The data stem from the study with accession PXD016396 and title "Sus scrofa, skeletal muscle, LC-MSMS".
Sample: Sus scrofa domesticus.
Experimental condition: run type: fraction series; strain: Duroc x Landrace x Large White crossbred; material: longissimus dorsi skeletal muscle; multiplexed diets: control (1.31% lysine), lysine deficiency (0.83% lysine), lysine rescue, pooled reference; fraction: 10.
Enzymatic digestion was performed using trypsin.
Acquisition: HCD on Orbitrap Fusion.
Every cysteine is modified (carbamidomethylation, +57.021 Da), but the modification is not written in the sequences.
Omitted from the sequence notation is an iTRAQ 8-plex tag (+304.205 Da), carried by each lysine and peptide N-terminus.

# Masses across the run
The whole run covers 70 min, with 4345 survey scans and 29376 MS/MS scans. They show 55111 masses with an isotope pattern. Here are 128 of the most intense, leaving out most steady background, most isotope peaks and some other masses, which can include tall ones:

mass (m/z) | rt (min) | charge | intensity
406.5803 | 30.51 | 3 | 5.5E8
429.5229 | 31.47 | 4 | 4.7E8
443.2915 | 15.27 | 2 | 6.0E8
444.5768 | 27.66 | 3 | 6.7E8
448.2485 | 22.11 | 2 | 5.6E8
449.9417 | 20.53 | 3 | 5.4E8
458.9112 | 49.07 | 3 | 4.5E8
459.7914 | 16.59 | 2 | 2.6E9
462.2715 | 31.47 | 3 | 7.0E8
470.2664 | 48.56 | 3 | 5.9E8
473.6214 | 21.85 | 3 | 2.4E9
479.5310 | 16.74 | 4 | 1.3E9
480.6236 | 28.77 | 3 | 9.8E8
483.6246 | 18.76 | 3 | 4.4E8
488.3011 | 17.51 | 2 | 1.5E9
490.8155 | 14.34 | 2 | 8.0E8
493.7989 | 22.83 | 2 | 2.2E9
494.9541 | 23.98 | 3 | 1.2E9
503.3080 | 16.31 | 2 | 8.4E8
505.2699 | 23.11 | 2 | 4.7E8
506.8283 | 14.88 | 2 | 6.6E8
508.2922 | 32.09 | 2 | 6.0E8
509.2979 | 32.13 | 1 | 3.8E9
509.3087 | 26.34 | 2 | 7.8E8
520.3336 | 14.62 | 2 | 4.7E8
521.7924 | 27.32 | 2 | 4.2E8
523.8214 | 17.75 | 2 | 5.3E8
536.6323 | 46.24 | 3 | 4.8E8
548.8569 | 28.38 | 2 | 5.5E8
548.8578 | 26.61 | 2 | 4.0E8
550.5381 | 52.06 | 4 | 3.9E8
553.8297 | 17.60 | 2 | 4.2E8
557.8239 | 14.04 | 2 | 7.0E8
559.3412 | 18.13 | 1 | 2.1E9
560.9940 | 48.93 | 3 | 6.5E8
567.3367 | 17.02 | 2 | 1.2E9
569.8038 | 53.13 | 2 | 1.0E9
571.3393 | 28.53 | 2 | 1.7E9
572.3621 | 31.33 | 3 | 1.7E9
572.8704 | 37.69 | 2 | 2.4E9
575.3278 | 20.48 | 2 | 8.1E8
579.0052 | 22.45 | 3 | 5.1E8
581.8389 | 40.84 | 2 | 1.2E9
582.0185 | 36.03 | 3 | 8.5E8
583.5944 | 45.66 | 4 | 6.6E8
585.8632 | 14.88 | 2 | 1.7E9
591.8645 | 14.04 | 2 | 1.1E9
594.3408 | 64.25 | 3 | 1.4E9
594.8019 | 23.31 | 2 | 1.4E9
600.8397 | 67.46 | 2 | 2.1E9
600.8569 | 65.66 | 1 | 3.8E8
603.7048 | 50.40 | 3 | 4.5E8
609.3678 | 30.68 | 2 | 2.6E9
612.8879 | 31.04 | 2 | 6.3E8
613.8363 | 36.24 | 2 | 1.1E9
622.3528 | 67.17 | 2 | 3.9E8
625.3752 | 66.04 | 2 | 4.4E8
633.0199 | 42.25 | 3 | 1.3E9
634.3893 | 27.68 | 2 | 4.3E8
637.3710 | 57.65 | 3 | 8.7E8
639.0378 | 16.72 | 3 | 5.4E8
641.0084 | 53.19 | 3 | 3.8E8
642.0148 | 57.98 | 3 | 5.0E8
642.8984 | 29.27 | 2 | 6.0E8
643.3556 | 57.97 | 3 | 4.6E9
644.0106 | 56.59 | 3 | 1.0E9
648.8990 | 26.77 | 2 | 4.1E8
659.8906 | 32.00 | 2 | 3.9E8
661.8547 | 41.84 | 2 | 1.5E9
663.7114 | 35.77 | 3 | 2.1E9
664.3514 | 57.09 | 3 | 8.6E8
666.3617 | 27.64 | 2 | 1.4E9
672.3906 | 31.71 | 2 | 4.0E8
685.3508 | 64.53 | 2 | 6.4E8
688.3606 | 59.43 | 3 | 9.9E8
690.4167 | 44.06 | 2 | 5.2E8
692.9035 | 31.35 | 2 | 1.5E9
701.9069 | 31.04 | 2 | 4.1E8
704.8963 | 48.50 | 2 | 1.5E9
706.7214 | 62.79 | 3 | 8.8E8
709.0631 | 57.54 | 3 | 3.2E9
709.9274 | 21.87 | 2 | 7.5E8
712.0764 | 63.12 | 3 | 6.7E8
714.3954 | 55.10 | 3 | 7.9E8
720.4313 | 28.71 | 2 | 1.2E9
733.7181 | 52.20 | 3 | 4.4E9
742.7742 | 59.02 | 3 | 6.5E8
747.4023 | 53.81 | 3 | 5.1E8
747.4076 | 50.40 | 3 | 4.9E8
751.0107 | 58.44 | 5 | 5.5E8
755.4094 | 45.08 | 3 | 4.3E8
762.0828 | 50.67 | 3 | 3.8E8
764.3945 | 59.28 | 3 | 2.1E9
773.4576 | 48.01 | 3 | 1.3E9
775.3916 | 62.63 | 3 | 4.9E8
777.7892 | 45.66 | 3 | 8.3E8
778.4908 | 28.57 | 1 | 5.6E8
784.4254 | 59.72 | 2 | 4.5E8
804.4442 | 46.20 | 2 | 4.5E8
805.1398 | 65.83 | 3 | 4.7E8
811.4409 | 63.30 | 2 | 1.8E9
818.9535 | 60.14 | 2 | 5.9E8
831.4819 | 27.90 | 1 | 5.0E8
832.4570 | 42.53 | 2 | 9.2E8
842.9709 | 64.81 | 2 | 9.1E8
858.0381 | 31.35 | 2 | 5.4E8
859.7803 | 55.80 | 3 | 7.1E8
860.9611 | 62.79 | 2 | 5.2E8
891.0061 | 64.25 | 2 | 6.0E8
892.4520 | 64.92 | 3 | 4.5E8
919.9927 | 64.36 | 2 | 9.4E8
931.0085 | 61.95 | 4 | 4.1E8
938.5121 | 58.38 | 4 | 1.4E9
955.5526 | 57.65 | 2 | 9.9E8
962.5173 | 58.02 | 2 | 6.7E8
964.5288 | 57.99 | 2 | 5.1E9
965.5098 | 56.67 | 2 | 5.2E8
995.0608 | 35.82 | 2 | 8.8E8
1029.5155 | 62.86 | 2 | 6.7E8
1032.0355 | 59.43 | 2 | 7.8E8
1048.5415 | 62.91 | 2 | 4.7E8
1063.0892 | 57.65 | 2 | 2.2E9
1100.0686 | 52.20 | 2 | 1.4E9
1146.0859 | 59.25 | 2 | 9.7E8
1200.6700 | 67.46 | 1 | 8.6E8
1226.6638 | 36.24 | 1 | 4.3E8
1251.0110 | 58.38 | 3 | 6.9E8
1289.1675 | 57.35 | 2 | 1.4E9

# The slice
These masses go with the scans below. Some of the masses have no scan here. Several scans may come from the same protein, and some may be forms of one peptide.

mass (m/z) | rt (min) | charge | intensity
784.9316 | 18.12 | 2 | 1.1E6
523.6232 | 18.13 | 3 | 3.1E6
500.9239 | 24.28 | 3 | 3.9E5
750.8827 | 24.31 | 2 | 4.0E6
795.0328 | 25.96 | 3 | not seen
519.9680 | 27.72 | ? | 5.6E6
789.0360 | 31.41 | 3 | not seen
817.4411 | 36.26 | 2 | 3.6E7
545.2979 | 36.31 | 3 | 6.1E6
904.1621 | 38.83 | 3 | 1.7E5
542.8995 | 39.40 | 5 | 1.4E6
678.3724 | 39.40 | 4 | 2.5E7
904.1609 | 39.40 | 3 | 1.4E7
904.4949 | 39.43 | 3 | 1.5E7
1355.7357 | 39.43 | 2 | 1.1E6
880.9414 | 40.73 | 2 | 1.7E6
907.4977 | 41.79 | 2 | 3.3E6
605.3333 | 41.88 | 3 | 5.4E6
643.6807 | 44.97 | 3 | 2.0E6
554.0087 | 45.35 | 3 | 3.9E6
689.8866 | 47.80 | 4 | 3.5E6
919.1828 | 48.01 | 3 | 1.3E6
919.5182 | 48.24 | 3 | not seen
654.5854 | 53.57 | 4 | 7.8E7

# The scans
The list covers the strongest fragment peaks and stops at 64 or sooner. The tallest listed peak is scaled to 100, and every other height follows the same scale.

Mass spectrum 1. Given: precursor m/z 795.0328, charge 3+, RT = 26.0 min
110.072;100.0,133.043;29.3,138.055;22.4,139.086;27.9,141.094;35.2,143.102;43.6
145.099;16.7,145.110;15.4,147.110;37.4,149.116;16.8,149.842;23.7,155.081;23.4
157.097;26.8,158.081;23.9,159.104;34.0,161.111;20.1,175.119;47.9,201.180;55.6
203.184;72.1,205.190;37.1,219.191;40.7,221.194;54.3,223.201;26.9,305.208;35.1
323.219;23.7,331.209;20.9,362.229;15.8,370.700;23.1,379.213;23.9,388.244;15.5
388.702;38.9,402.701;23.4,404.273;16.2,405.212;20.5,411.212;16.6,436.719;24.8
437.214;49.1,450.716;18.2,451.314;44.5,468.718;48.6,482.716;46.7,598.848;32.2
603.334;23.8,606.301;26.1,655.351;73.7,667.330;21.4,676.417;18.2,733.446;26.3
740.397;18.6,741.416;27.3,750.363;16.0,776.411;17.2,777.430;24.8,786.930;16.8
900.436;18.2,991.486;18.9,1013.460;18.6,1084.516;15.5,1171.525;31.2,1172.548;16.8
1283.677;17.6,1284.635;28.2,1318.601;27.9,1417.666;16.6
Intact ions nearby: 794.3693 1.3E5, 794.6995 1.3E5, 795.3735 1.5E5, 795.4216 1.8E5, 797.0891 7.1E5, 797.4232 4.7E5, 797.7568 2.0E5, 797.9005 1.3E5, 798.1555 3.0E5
Annotation: [(110.072, "immonium H"), (655.351, "y_5+"), (175.119, "y_1+"), (482.716, "b_5++"), (1171.525, "y_10+"), (133.043, "immonium C(cam)"), (1318.601, "y_11+"), (603.334, "b_3-CH4SO+"), (402.701, "b_4++"), (667.330, "b_3+"), (405.212, "internal VFSA"), (1013.460, "y_8+"), (740.397, "b_4-CH4SO+"), (1417.666, "y_12+")]
ID: M[+15.9949]TNHCVFSANEDHETIR with an M+2 precursor
Probability: 99%
Protein: eIF5-mimic protein 1 (BZW2, A0A8D0PSE5)

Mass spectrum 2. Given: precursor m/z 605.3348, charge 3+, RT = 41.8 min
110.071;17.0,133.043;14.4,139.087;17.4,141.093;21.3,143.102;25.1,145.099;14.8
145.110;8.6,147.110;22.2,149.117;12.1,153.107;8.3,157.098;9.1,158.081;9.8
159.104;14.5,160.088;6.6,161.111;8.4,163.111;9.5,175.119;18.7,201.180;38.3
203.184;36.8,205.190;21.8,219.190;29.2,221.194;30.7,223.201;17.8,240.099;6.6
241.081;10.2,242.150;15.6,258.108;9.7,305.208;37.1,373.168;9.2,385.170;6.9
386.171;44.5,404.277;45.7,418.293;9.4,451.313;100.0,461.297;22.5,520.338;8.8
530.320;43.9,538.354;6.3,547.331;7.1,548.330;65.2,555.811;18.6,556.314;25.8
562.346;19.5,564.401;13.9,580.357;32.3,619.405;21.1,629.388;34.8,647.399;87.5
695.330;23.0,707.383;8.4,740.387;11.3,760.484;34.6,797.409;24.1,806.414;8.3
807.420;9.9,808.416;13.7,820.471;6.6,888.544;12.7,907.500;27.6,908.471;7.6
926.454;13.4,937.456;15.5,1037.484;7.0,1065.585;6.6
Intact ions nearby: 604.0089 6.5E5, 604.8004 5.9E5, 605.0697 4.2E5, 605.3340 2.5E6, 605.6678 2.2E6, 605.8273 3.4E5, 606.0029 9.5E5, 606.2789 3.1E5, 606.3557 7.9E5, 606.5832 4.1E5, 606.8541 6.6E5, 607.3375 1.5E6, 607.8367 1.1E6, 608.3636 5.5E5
Annotation: [(451.313, "y_1+"), (647.399, "b_4+"), (548.330, "b_3+"), (404.277, "b_1+"), (530.320, "b_3-H2O+"), (629.388, "b_4-H2O+"), (760.484, "b_5+"), (580.357, "y_2+"), (907.500, "parent++"), (797.409, "y_4+"), (461.297, "b_2+"), (619.405, "a_4+"), (562.346, "y_2-H2O+"), (242.150, "internal LQ"), (133.043, "immonium C(cam)"), (926.454, "y_5+"), (888.544, "b_6+"), (740.387, "y_3+"), (258.108, "internal QE"), (520.338, "a_3+"), (1037.484, "y_6-NH3+")]
ID: VGSVLQEGCEK
Probability: 99%
Protein: Succinate dehydrogenase [ubiquinone] flavoprotein subunit, mitochondrial (SDHA, Q0QF01)

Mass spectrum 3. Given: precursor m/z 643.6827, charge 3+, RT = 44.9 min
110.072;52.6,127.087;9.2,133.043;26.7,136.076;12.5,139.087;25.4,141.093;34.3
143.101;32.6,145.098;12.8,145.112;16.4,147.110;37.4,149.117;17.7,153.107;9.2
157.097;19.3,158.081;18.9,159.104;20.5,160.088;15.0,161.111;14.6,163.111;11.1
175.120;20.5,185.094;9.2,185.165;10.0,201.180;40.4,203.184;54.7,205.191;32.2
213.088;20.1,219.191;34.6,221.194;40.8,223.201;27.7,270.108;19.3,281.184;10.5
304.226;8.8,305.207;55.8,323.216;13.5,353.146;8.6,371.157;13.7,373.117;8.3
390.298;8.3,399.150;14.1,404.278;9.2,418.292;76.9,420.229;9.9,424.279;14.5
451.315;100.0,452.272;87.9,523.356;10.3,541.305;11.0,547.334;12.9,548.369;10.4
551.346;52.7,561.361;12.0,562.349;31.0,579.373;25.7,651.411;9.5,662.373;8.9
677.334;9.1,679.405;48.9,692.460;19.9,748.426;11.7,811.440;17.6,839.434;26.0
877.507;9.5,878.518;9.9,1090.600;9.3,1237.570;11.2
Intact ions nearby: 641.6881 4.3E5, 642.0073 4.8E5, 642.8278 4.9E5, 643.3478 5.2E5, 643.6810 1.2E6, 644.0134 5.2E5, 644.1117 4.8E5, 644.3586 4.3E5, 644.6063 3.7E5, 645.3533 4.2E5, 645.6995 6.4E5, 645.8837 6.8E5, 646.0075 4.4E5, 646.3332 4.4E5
Annotation: [(451.315, "y_1+"), (551.346, "b_2+"), (679.405, "b_3+"), (562.349, "y_2-NH3+"), (133.043, "immonium C(cam)"), (839.434, "b_4+"), (579.373, "y_2+"), (692.460, "y_3+"), (270.108, "internal PDG"), (811.440, "a_4+"), (424.279, "a_1+"), (399.150, "internal PDGE"), (561.361, "y_2-H2O+"), (1237.570, "b_8+"), (523.356, "a_2+"), (878.518, "y_5+"), (651.411, "a_3+"), (1090.600, "y_7+"), (662.373, "b_3-NH3+"), (373.117, "internal CPD")]
ID: FVQCPDGELQK
Probability: 99%
Protein: RuvB-like helicase (A0A480JT72)

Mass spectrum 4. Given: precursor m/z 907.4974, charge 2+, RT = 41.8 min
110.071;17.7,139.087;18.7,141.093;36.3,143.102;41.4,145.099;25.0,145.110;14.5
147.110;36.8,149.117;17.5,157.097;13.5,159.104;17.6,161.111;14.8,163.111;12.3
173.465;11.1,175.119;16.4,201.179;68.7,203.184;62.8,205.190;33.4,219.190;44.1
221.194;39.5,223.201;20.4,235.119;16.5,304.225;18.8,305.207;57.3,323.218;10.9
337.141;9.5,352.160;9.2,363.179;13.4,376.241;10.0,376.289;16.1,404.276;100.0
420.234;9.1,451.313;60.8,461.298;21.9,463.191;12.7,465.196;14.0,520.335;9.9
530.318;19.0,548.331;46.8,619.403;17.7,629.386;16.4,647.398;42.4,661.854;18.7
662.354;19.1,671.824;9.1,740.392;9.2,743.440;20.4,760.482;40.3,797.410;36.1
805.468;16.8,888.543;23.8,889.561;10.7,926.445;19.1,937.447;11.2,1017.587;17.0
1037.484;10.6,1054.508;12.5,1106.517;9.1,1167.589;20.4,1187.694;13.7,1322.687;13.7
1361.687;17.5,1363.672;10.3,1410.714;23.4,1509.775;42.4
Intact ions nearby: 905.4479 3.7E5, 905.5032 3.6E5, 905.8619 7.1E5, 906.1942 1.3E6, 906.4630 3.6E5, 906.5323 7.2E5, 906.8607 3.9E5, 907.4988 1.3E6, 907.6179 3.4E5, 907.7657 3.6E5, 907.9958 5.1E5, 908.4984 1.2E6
Same neutral mass as scan 2, in a different charge state and at about the same time. The peaks in common include that scan's b_3+, b_4+, b_5+, b_6+, y_1+, y_3+, y_4+ and y_5+.
Annotation: [(404.276, "b_1+"), (451.313, "y_1+"), (548.331, "b_3+"), (647.398, "b_4+"), (760.482, "b_5+"), (797.410, "y_4+"), (888.543, "b_6+"), (1410.714, "y_10+"), (461.298, "b_2+"), (1167.589, "y_7+"), (926.445, "y_5+"), (530.318, "b_3-H2O+"), (619.403, "a_4+"), (1017.587, "b_7+"), (629.386, "b_4-H2O+"), (376.289, "a_1+"), (1054.508, "y_6+"), (1037.484, "y_6-NH3+"), (1363.672, "b_10+"), (520.335, "a_3+"), (740.392, "y_3+")]
ID: VGSVLQEGCEK
Probability: 99%
Protein: Succinate dehydrogenase [ubiquinone] flavoprotein subunit, mitochondrial (SDHA, Q0QF01)

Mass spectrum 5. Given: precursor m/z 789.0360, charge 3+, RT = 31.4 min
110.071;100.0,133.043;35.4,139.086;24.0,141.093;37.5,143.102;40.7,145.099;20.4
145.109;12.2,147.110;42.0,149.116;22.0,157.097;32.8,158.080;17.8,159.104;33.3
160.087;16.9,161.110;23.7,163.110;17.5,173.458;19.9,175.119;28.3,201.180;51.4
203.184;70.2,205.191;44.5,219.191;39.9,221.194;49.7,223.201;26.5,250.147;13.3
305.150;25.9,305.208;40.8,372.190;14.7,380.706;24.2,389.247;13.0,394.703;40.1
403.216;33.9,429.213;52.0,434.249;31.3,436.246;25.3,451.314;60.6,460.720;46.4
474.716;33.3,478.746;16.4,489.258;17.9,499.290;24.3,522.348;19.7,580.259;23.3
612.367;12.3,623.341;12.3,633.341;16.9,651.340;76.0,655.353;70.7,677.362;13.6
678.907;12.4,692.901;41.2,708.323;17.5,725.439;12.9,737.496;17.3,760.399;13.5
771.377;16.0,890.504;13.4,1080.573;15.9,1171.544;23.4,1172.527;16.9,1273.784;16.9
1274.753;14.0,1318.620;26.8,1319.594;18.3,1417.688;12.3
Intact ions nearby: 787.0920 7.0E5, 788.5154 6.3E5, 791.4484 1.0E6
Annotation: [(110.071, "immonium H"), (651.340, "b_3+"), (655.353, "y_5+"), (394.703, "b_4++"), (133.043, "immonium C(cam)"), (474.716, "b_5++"), (175.119, "y_1+"), (1318.620, "y_11+"), (436.246, "b_1+"), (1171.544, "y_10+"), (633.341, "b_3-H2O+"), (771.377, "b_4-NH3+"), (389.247, "y_3+"), (623.341, "a_3+"), (1417.688, "y_12+")]
ID: MTNHCVFSANEDHETIR
Probability: 99%
Protein: eIF5-mimic protein 1 (BZW2, A0A8D0PSE5)

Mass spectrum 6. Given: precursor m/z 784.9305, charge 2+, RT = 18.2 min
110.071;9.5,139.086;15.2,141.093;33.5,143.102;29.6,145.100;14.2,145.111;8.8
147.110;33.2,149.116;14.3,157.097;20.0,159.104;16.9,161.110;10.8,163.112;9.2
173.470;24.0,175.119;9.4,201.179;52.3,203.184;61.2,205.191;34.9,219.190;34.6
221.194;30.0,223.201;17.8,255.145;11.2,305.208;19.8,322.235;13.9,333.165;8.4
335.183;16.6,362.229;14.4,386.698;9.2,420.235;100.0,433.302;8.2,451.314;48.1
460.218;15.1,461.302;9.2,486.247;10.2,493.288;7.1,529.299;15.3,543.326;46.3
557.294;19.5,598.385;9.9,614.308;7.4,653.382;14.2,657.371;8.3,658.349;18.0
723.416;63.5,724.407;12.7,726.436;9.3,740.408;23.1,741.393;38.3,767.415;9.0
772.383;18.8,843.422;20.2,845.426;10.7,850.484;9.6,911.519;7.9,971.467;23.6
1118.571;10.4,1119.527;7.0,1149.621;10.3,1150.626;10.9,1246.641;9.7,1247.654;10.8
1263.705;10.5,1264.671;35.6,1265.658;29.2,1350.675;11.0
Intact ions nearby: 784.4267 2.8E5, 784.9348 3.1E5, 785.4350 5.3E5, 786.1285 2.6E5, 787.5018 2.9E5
Annotation: [(420.235, "b_1+"), (451.314, "y_1+"), (971.467, "b_6+"), (843.422, "b_5+"), (305.208, "cleaved tag"), (557.294, "b_2+"), (772.383, "b_4+"), (658.349, "b_3+"), (529.299, "a_2+"), (1150.626, "y_7+ M+1"), (1118.571, "b_7+"), (1149.621, "y_7+"), (486.247, "b_6++"), (598.385, "y_2+"), (110.071, "immonium H"), (726.436, "y_3+"), (386.698, "b_4++"), (433.302, "y_1-H2O+"), (911.519, "y_5+")]
ID: DHTNAQFK
Probability: 99%
Protein: NADH dehydrogenase [ubiquinone] iron-sulfur protein 3, mitochondrial (A0A8D0PQH6)

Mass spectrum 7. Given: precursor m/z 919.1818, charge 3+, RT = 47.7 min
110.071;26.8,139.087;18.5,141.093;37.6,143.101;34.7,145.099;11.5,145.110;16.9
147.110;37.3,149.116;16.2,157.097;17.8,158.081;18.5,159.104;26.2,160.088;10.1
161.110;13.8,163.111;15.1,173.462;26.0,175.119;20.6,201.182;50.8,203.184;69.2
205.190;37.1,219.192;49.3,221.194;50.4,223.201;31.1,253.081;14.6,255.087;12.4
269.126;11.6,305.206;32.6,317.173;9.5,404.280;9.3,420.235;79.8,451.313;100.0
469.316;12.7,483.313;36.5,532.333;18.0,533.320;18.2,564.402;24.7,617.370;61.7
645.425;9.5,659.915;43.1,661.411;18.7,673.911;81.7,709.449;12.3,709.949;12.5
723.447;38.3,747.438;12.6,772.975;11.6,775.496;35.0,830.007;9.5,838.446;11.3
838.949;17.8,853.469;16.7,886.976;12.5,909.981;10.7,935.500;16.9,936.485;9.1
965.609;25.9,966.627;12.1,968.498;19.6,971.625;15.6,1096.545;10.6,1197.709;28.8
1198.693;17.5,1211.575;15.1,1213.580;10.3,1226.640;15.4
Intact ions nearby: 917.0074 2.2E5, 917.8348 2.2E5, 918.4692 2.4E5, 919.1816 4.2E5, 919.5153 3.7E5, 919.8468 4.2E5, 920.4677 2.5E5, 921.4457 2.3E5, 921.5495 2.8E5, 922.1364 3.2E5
Annotation: [(451.313, "y_1+"), (673.911, "b_7++"), (420.235, "b_1+"), (617.370, "b_6++"), (723.447, "b_8++"), (483.313, "b_3++"), (965.609, "b_3+"), (564.402, "y_2+"), (968.498, "y_5+"), (533.320, "b_2+"), (853.469, "y_4+"), (1211.575, "y_7+"), (772.975, "b_9++"), (830.007, "b_10++")]
ID: DLKPGNLVVNEDCELK
Probability: 99%
Protein: Mitogen-activated protein kinase (MAPK12, A0A8D1B2L6)

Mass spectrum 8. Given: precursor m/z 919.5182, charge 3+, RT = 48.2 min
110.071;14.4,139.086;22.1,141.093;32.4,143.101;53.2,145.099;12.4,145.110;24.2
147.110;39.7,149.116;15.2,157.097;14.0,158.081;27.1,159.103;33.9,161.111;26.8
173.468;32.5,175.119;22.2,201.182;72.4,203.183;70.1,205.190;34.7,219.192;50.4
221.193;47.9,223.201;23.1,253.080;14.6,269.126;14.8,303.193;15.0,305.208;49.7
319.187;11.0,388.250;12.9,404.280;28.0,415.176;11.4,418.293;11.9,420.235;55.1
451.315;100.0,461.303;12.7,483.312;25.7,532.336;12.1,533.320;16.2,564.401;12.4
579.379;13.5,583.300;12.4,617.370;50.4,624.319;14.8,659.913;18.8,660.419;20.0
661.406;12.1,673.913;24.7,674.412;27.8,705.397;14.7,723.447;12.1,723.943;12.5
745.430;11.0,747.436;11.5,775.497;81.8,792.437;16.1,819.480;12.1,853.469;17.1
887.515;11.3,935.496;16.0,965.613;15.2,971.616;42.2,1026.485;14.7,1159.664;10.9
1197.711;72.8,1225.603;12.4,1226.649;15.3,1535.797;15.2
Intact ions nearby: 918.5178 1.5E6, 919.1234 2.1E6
Annotation: [(451.315, "y_1+"), (420.235, "b_1+"), (617.370, "b_6++"), (305.208, "cleaved tag"), (674.412, "b_7++ M+1"), (483.312, "b_3++"), (673.913, "b_7++"), (853.469, "y_4+"), (533.320, "b_2+"), (965.613, "b_3+"), (723.943, "b_8++ M+1"), (564.401, "y_2+"), (723.447, "b_8++")]
ID: DLKPGNLVVNEDCELK with an M+1 precursor
Probability: 95%
Protein: Mitogen-activated protein kinase (MAPK12, A0A8D1B2L6)

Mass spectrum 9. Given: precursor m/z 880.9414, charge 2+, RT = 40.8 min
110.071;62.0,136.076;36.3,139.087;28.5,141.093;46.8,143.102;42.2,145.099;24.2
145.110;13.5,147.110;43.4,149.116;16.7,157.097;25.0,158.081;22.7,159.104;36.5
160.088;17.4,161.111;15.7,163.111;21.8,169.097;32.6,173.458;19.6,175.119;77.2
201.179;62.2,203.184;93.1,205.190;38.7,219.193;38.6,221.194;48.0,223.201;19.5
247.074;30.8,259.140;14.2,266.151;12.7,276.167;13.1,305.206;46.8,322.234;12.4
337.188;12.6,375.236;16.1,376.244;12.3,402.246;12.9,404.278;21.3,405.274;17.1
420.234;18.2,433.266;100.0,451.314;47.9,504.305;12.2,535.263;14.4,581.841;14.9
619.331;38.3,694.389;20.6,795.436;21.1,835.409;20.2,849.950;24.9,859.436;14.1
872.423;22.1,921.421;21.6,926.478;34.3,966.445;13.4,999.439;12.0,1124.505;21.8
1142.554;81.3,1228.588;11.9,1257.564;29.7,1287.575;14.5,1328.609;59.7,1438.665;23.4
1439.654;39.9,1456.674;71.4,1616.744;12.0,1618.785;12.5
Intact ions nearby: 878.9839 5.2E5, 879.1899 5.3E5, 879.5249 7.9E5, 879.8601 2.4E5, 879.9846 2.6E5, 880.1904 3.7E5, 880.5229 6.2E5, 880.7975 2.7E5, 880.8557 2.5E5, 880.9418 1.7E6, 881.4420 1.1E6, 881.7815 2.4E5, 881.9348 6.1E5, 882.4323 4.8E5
Annotation: [(433.266, "b_1+"), (1142.554, "y_10+"), (175.119, "y_1+"), (1328.609, "y_12+"), (619.331, "b_3+"), (136.076, "immonium Y"), (926.478, "y_8+"), (1257.564, "y_11+"), (872.423, "parent-NH3++"), (1124.505, "b_8+"), (795.436, "y_7+"), (694.389, "y_6+"), (835.409, "b_5+"), (405.274, "a_1+"), (375.236, "y_3+"), (1287.575, "b_9+"), (259.140, "y_2-NH3+"), (966.445, "b_6+"), (276.167, "y_2+"), (504.305, "b_2+")]
ID: QADSEMTGYVVTR
Probability: 99%
Protein: Mitogen-activated protein kinase (MAPK12, A0A8D1B2L6)

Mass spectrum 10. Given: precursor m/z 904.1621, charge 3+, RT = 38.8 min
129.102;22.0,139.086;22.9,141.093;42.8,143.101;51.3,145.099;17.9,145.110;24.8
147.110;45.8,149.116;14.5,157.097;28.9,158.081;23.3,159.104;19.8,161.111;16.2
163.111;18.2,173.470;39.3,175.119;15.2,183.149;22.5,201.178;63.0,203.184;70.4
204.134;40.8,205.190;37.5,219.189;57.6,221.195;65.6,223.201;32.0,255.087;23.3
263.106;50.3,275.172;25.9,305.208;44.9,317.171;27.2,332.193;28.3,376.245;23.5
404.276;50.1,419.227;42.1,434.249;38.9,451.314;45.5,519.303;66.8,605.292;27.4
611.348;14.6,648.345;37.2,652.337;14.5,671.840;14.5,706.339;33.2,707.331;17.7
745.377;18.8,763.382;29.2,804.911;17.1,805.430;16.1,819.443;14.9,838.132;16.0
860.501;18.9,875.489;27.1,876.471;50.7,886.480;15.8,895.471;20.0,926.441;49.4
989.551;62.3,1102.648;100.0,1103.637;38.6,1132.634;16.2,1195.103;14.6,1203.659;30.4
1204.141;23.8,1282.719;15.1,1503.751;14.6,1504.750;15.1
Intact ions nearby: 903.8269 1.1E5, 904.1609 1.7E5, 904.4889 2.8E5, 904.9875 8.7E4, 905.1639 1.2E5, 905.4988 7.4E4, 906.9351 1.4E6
Annotation: [(1102.648, "y_7+"), (519.303, "b_2+"), (404.276, "b_1+"), (926.441, "b_5+"), (451.314, "y_1+"), (305.208, "cleaved tag"), (648.345, "b_3+"), (875.489, "y_5-NH3+"), (804.911, "b_8++")]
ID: VDEYDYSKPIQGQQK
Probability: 90%
Protein: Succinate dehydrogenase [ubiquinone] flavoprotein subunit, mitochondrial (SDHA, Q0QF01)

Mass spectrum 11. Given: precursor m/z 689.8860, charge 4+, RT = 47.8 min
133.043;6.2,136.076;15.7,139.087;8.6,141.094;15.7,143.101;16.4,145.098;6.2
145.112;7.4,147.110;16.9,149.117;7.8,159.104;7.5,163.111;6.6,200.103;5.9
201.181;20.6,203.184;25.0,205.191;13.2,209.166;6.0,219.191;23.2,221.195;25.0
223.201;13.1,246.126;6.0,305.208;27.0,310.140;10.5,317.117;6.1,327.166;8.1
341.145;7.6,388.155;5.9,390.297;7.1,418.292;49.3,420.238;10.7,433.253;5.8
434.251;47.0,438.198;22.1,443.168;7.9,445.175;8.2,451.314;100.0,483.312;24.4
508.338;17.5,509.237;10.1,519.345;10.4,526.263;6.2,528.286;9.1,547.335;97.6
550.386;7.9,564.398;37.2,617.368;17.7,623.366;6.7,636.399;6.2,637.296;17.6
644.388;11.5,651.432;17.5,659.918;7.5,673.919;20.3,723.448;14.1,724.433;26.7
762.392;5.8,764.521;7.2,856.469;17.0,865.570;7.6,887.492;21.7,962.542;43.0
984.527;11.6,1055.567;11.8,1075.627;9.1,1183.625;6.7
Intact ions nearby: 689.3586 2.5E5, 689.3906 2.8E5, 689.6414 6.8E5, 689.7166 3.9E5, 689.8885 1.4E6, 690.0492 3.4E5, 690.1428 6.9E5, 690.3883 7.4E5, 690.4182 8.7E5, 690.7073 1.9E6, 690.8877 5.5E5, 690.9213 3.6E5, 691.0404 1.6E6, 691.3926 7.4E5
Relative to scan 7, this peptide measures about 0.99 Da heavier. Recurring here: scan 7's b_1+, b_3++, b_6++, b_7++, b_8++, y_1+ and y_2+.
Annotation: [(451.314, "y_1+"), (564.398, "y_2+"), (483.312, "b_3++"), (673.919, "b_7++"), (617.368, "b_6++"), (723.448, "b_8++"), (420.238, "b_1+"), (133.043, "immonium C(cam)"), (762.392, "y_10++")]
ID: DLKPGNLVVN[+0.9840]EDCELK
Probability: 50%
Other candidates: DLKPGNLVVNEDCELK with an M+1 precursor (35%)
Protein: Mitogen-activated protein kinase (MAPK12, A0A8D1B2L6)

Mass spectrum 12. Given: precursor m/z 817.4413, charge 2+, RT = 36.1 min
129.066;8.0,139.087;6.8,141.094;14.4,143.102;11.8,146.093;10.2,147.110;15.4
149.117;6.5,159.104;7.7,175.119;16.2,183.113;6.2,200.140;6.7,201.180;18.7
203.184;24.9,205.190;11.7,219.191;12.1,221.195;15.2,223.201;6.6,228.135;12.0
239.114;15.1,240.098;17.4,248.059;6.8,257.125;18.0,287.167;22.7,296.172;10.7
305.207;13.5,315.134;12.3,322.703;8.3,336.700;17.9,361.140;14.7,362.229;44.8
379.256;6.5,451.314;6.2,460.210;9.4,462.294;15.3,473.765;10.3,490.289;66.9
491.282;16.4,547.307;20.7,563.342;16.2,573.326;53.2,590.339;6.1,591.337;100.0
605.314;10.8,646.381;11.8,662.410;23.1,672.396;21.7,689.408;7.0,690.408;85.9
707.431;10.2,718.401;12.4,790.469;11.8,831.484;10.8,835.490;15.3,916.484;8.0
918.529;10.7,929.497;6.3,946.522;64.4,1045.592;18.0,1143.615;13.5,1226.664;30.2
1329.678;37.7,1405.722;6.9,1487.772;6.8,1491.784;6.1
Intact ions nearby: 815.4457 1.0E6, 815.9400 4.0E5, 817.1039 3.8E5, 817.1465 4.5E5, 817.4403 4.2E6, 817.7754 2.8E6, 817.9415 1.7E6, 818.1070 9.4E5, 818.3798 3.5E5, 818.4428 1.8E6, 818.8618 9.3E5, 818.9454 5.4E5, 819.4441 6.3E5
Annotation: [(690.408, "a_5+"), (362.229, "b_1+"), (491.282, "b_2+"), (175.119, "y_1+"), (1143.615, "y_11+"), (718.401, "b_5+"), (605.314, "b_4+"), (831.484, "b_6+"), (916.484, "y_8+")]
ID: GEGGILINSQGER
Probability: 90%
Protein: Succinate dehydrogenase [ubiquinone] flavoprotein subunit, mitochondrial (SDHA, Q0QF01)

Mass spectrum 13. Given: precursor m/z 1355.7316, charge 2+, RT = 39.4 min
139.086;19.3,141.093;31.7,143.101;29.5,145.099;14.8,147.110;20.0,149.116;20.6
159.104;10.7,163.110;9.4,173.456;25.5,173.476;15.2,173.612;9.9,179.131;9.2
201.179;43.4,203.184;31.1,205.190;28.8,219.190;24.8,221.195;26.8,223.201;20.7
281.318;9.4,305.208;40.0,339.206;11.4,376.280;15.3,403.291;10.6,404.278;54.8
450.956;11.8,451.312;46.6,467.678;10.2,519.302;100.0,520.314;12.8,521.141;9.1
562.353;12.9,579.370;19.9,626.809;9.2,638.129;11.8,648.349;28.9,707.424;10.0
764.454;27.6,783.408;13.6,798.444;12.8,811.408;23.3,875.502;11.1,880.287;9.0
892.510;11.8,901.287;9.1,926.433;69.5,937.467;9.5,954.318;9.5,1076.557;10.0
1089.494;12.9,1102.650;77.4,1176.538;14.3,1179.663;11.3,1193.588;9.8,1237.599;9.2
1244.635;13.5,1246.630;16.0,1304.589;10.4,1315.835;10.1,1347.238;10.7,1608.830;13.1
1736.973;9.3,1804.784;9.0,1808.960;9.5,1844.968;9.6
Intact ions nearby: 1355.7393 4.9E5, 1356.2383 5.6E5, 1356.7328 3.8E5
Same neutral mass as scan 10, in a different charge state. The peaks in common include scan 10's b_1+, b_2+, b_3+, b_5+, y_1+ and y_7+.
Annotation: [(519.302, "b_2+"), (1102.650, "y_7+"), (926.433, "b_5+"), (404.278, "b_1+"), (451.312, "y_1+"), (305.208, "cleaved tag"), (648.349, "b_3+"), (764.454, "y_4+"), (811.408, "b_4+"), (579.370, "y_2+"), (376.280, "a_1+"), (1176.538, "b_7+"), (783.408, "a_4+"), (1608.830, "b_8+"), (562.353, "y_2-NH3+"), (1089.494, "b_6+"), (892.510, "y_5+"), (875.502, "y_5-NH3+"), (1347.238, "parent-NH3++"), (707.424, "y_3+")]
ID: VDEYDYSKPIQGQQK
Probability: 99%
Protein: Succinate dehydrogenase [ubiquinone] flavoprotein subunit, mitochondrial (SDHA, Q0QF01)

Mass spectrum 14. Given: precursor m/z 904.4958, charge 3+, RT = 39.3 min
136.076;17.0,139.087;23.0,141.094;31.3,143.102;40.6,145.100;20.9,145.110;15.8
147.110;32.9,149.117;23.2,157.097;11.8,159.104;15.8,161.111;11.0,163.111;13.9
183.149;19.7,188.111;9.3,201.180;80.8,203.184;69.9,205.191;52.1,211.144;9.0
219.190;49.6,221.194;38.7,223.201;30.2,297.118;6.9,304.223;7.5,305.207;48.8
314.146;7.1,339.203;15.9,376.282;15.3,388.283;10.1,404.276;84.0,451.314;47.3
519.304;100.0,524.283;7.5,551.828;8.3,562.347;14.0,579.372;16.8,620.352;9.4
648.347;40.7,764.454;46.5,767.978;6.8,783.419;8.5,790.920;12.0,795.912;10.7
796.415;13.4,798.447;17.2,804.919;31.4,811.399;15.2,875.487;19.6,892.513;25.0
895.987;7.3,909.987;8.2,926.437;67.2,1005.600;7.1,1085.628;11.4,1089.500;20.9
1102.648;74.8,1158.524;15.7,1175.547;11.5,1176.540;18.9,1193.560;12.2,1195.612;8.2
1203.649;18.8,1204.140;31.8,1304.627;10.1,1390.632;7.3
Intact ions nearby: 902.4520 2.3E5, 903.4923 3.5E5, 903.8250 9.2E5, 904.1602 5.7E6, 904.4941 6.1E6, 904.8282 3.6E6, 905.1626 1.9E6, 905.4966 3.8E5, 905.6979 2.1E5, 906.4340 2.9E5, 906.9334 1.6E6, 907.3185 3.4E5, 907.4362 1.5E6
Annotation: [(519.304, "b_2+"), (404.276, "b_1+"), (1102.648, "y_7+"), (926.437, "b_5+"), (451.314, "y_1+"), (764.454, "y_4+"), (648.347, "b_3+"), (804.919, "b_8++"), (892.513, "y_5+"), (1089.500, "b_6+"), (183.149, "internal PI-CO"), (875.487, "y_5-NH3+"), (1176.540, "b_7+"), (136.076, "immonium Y"), (579.372, "y_2+"), (339.203, "internal PIQ"), (1158.524, "b_7-H2O+"), (376.282, "a_1+"), (562.347, "y_2-NH3+"), (796.415, "b_8-H2O++ M+1"), (1085.628, "y_7-NH3+"), (795.912, "b_8-H2O++"), (620.352, "a_3+"), (211.144, "internal PI"), (551.828, "y_7++"), (909.987, "b_10++"), (524.283, "internal PIQGQ"), (314.146, "internal QGQ"), (1005.600, "y_6+"), (767.978, "y_8++")]
ID: VDEYDYSKPIQGQQK with an M+1 precursor
Probability: 99%
Protein: Succinate dehydrogenase [ubiquinone] flavoprotein subunit, mitochondrial (SDHA, Q0QF01)

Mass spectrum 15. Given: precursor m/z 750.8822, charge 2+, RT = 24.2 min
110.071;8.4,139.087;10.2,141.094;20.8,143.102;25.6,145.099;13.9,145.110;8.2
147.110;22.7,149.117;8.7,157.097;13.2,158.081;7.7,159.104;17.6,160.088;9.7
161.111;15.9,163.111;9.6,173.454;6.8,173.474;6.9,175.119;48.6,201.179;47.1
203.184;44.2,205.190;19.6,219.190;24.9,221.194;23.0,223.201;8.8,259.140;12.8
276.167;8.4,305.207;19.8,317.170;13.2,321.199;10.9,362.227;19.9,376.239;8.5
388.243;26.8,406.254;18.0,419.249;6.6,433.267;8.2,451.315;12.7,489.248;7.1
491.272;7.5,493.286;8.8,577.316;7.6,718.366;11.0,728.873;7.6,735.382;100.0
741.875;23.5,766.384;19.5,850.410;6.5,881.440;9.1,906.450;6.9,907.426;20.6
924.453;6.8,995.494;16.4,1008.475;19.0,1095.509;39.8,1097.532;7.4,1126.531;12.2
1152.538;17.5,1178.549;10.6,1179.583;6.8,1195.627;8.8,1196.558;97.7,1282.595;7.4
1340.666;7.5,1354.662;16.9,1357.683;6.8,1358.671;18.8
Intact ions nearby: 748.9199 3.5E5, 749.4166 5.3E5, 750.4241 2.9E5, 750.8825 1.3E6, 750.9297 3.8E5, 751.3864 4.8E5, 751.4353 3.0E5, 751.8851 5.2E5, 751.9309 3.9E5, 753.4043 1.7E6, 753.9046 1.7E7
Annotation: [(735.382, "y_7+"), (175.119, "y_1+"), (1095.509, "y_11+"), (741.875, "parent-H2O++"), (907.426, "y_9+"), (766.384, "b_5+"), (1008.475, "y_10+"), (406.254, "b_1+"), (995.494, "b_8+"), (259.140, "y_2-NH3+"), (1126.531, "b_9+"), (718.366, "y_7-NH3+"), (493.286, "b_2+"), (276.167, "y_2+"), (577.316, "y_5+"), (489.248, "y_4-NH3+"), (906.450, "b_7-H2O+"), (924.453, "b_7+"), (850.410, "y_8+")]
ID: TSTGDGTAMVTR
Probability: 99%
Protein: Succinate dehydrogenase [ubiquinone] flavoprotein subunit, mitochondrial (SDHA, Q0QF01)

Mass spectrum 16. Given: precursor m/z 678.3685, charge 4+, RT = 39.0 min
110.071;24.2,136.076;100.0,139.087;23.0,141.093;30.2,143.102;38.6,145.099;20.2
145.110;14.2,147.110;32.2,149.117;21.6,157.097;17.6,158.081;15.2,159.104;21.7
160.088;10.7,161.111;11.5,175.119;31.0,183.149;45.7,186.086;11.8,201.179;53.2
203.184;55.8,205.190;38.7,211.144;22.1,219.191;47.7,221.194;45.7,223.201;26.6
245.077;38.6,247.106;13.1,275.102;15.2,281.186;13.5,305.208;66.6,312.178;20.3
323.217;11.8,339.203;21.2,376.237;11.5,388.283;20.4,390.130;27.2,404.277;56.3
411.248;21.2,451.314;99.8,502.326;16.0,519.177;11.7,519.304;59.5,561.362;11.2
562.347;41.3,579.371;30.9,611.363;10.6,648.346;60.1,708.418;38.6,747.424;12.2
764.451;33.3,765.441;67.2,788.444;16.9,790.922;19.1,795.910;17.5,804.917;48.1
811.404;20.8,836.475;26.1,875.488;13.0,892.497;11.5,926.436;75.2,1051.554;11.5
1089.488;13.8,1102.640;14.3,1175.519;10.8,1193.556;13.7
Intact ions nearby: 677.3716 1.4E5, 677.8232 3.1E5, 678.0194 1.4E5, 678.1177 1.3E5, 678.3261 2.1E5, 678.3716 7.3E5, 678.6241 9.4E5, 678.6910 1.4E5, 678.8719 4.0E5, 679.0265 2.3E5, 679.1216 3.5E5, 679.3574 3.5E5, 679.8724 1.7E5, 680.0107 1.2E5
The same neutral mass as scan 13, at another charge and at about the same time. Shared peaks include that scan's b_4+, b_5+, b_6+, y_1+, y_2+, y_4+, y_5+ and y_7+.
Annotation: [(136.076, "immonium Y"), (451.314, "y_1+"), (926.436, "b_5+"), (305.208, "cleaved tag"), (648.346, "b_3+"), (519.304, "b_2+"), (404.277, "b_1+"), (804.917, "b_8++"), (562.347, "y_2-NH3+"), (764.451, "y_4+"), (579.371, "y_2+"), (811.404, "b_4+"), (795.910, "b_8-H2O++"), (1102.640, "y_7+"), (1089.488, "b_6+"), (875.488, "y_5-NH3+"), (747.424, "y_4-NH3+"), (892.497, "y_5+"), (561.362, "y_2-H2O+")]
ID: VDEYDYSKPIQGQQK
Probability: 99%
Protein: Succinate dehydrogenase [ubiquinone] flavoprotein subunit, mitochondrial (SDHA, Q0QF01)

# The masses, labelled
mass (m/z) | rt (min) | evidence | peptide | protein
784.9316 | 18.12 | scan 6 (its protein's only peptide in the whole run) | DHTNAQFK | NADH dehydrogenase [ubiquinone] iron-sulfur protein 3, mitochondrial (A0A8D0PQH6) (rests on one peptide)
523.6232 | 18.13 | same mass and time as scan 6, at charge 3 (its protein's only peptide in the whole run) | DHTNAQFK | NADH dehydrogenase [ubiquinone] iron-sulfur protein 3, mitochondrial (A0A8D0PQH6) (rests on one peptide)
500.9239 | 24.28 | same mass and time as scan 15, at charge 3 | TSTGDGTAMVTR | SDHA
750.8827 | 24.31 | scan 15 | TSTGDGTAMVTR | SDHA
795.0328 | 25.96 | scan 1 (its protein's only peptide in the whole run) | M[+15.9949]TNHCVFSANEDHETIR with an M+2 precursor | BZW2 (rests on one peptide)
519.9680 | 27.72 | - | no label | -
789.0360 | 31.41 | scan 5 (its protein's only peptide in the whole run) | MTNHCVFSANEDHETIR | BZW2 (rests on one peptide)
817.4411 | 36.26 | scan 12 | GEGGILINSQGER | SDHA
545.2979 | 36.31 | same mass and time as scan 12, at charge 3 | GEGGILINSQGER | SDHA
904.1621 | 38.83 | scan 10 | VDEYDYSKPIQGQQK | SDHA
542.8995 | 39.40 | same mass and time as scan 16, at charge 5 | VDEYDYSKPIQGQQK | SDHA
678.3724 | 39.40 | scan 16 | VDEYDYSKPIQGQQK | SDHA
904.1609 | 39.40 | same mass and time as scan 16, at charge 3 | VDEYDYSKPIQGQQK | SDHA
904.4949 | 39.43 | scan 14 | VDEYDYSKPIQGQQK with an M+1 precursor | SDHA
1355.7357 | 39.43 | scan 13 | VDEYDYSKPIQGQQK | SDHA
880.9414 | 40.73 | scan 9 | QADSEMTGYVVTR | MAPK12
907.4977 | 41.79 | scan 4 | VGSVLQEGCEK | SDHA
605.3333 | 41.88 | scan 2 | VGSVLQEGCEK | SDHA
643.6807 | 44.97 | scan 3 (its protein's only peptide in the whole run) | FVQCPDGELQK | RuvB-like helicase (A0A480JT72) (rests on one peptide)
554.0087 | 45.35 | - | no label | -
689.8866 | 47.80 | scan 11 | DLKPGNLVVN[+0.9840]EDCELK (uncertain) | MAPK12
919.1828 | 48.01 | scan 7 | DLKPGNLVVNEDCELK | MAPK12
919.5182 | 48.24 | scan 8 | DLKPGNLVVNEDCELK with an M+1 precursor | MAPK12
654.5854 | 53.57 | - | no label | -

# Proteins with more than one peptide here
- Scans 2, 4, 10, 12, 13, 14, 15 and 16: 4 peptides of Succinate dehydrogenase [ubiquinone] flavoprotein subunit, mitochondrial (SDHA, Q0QF01). These scans cover residues 271-282, 313-325, 528-538 and 601-615 of its 664 residues.
- Scans 7, 8, 9 and 11: 2 peptides of Mitogen-activated protein kinase (MAPK12, A0A8D1B2L6). These scans cover residues 153-168 and 177-189 of its 509 residues.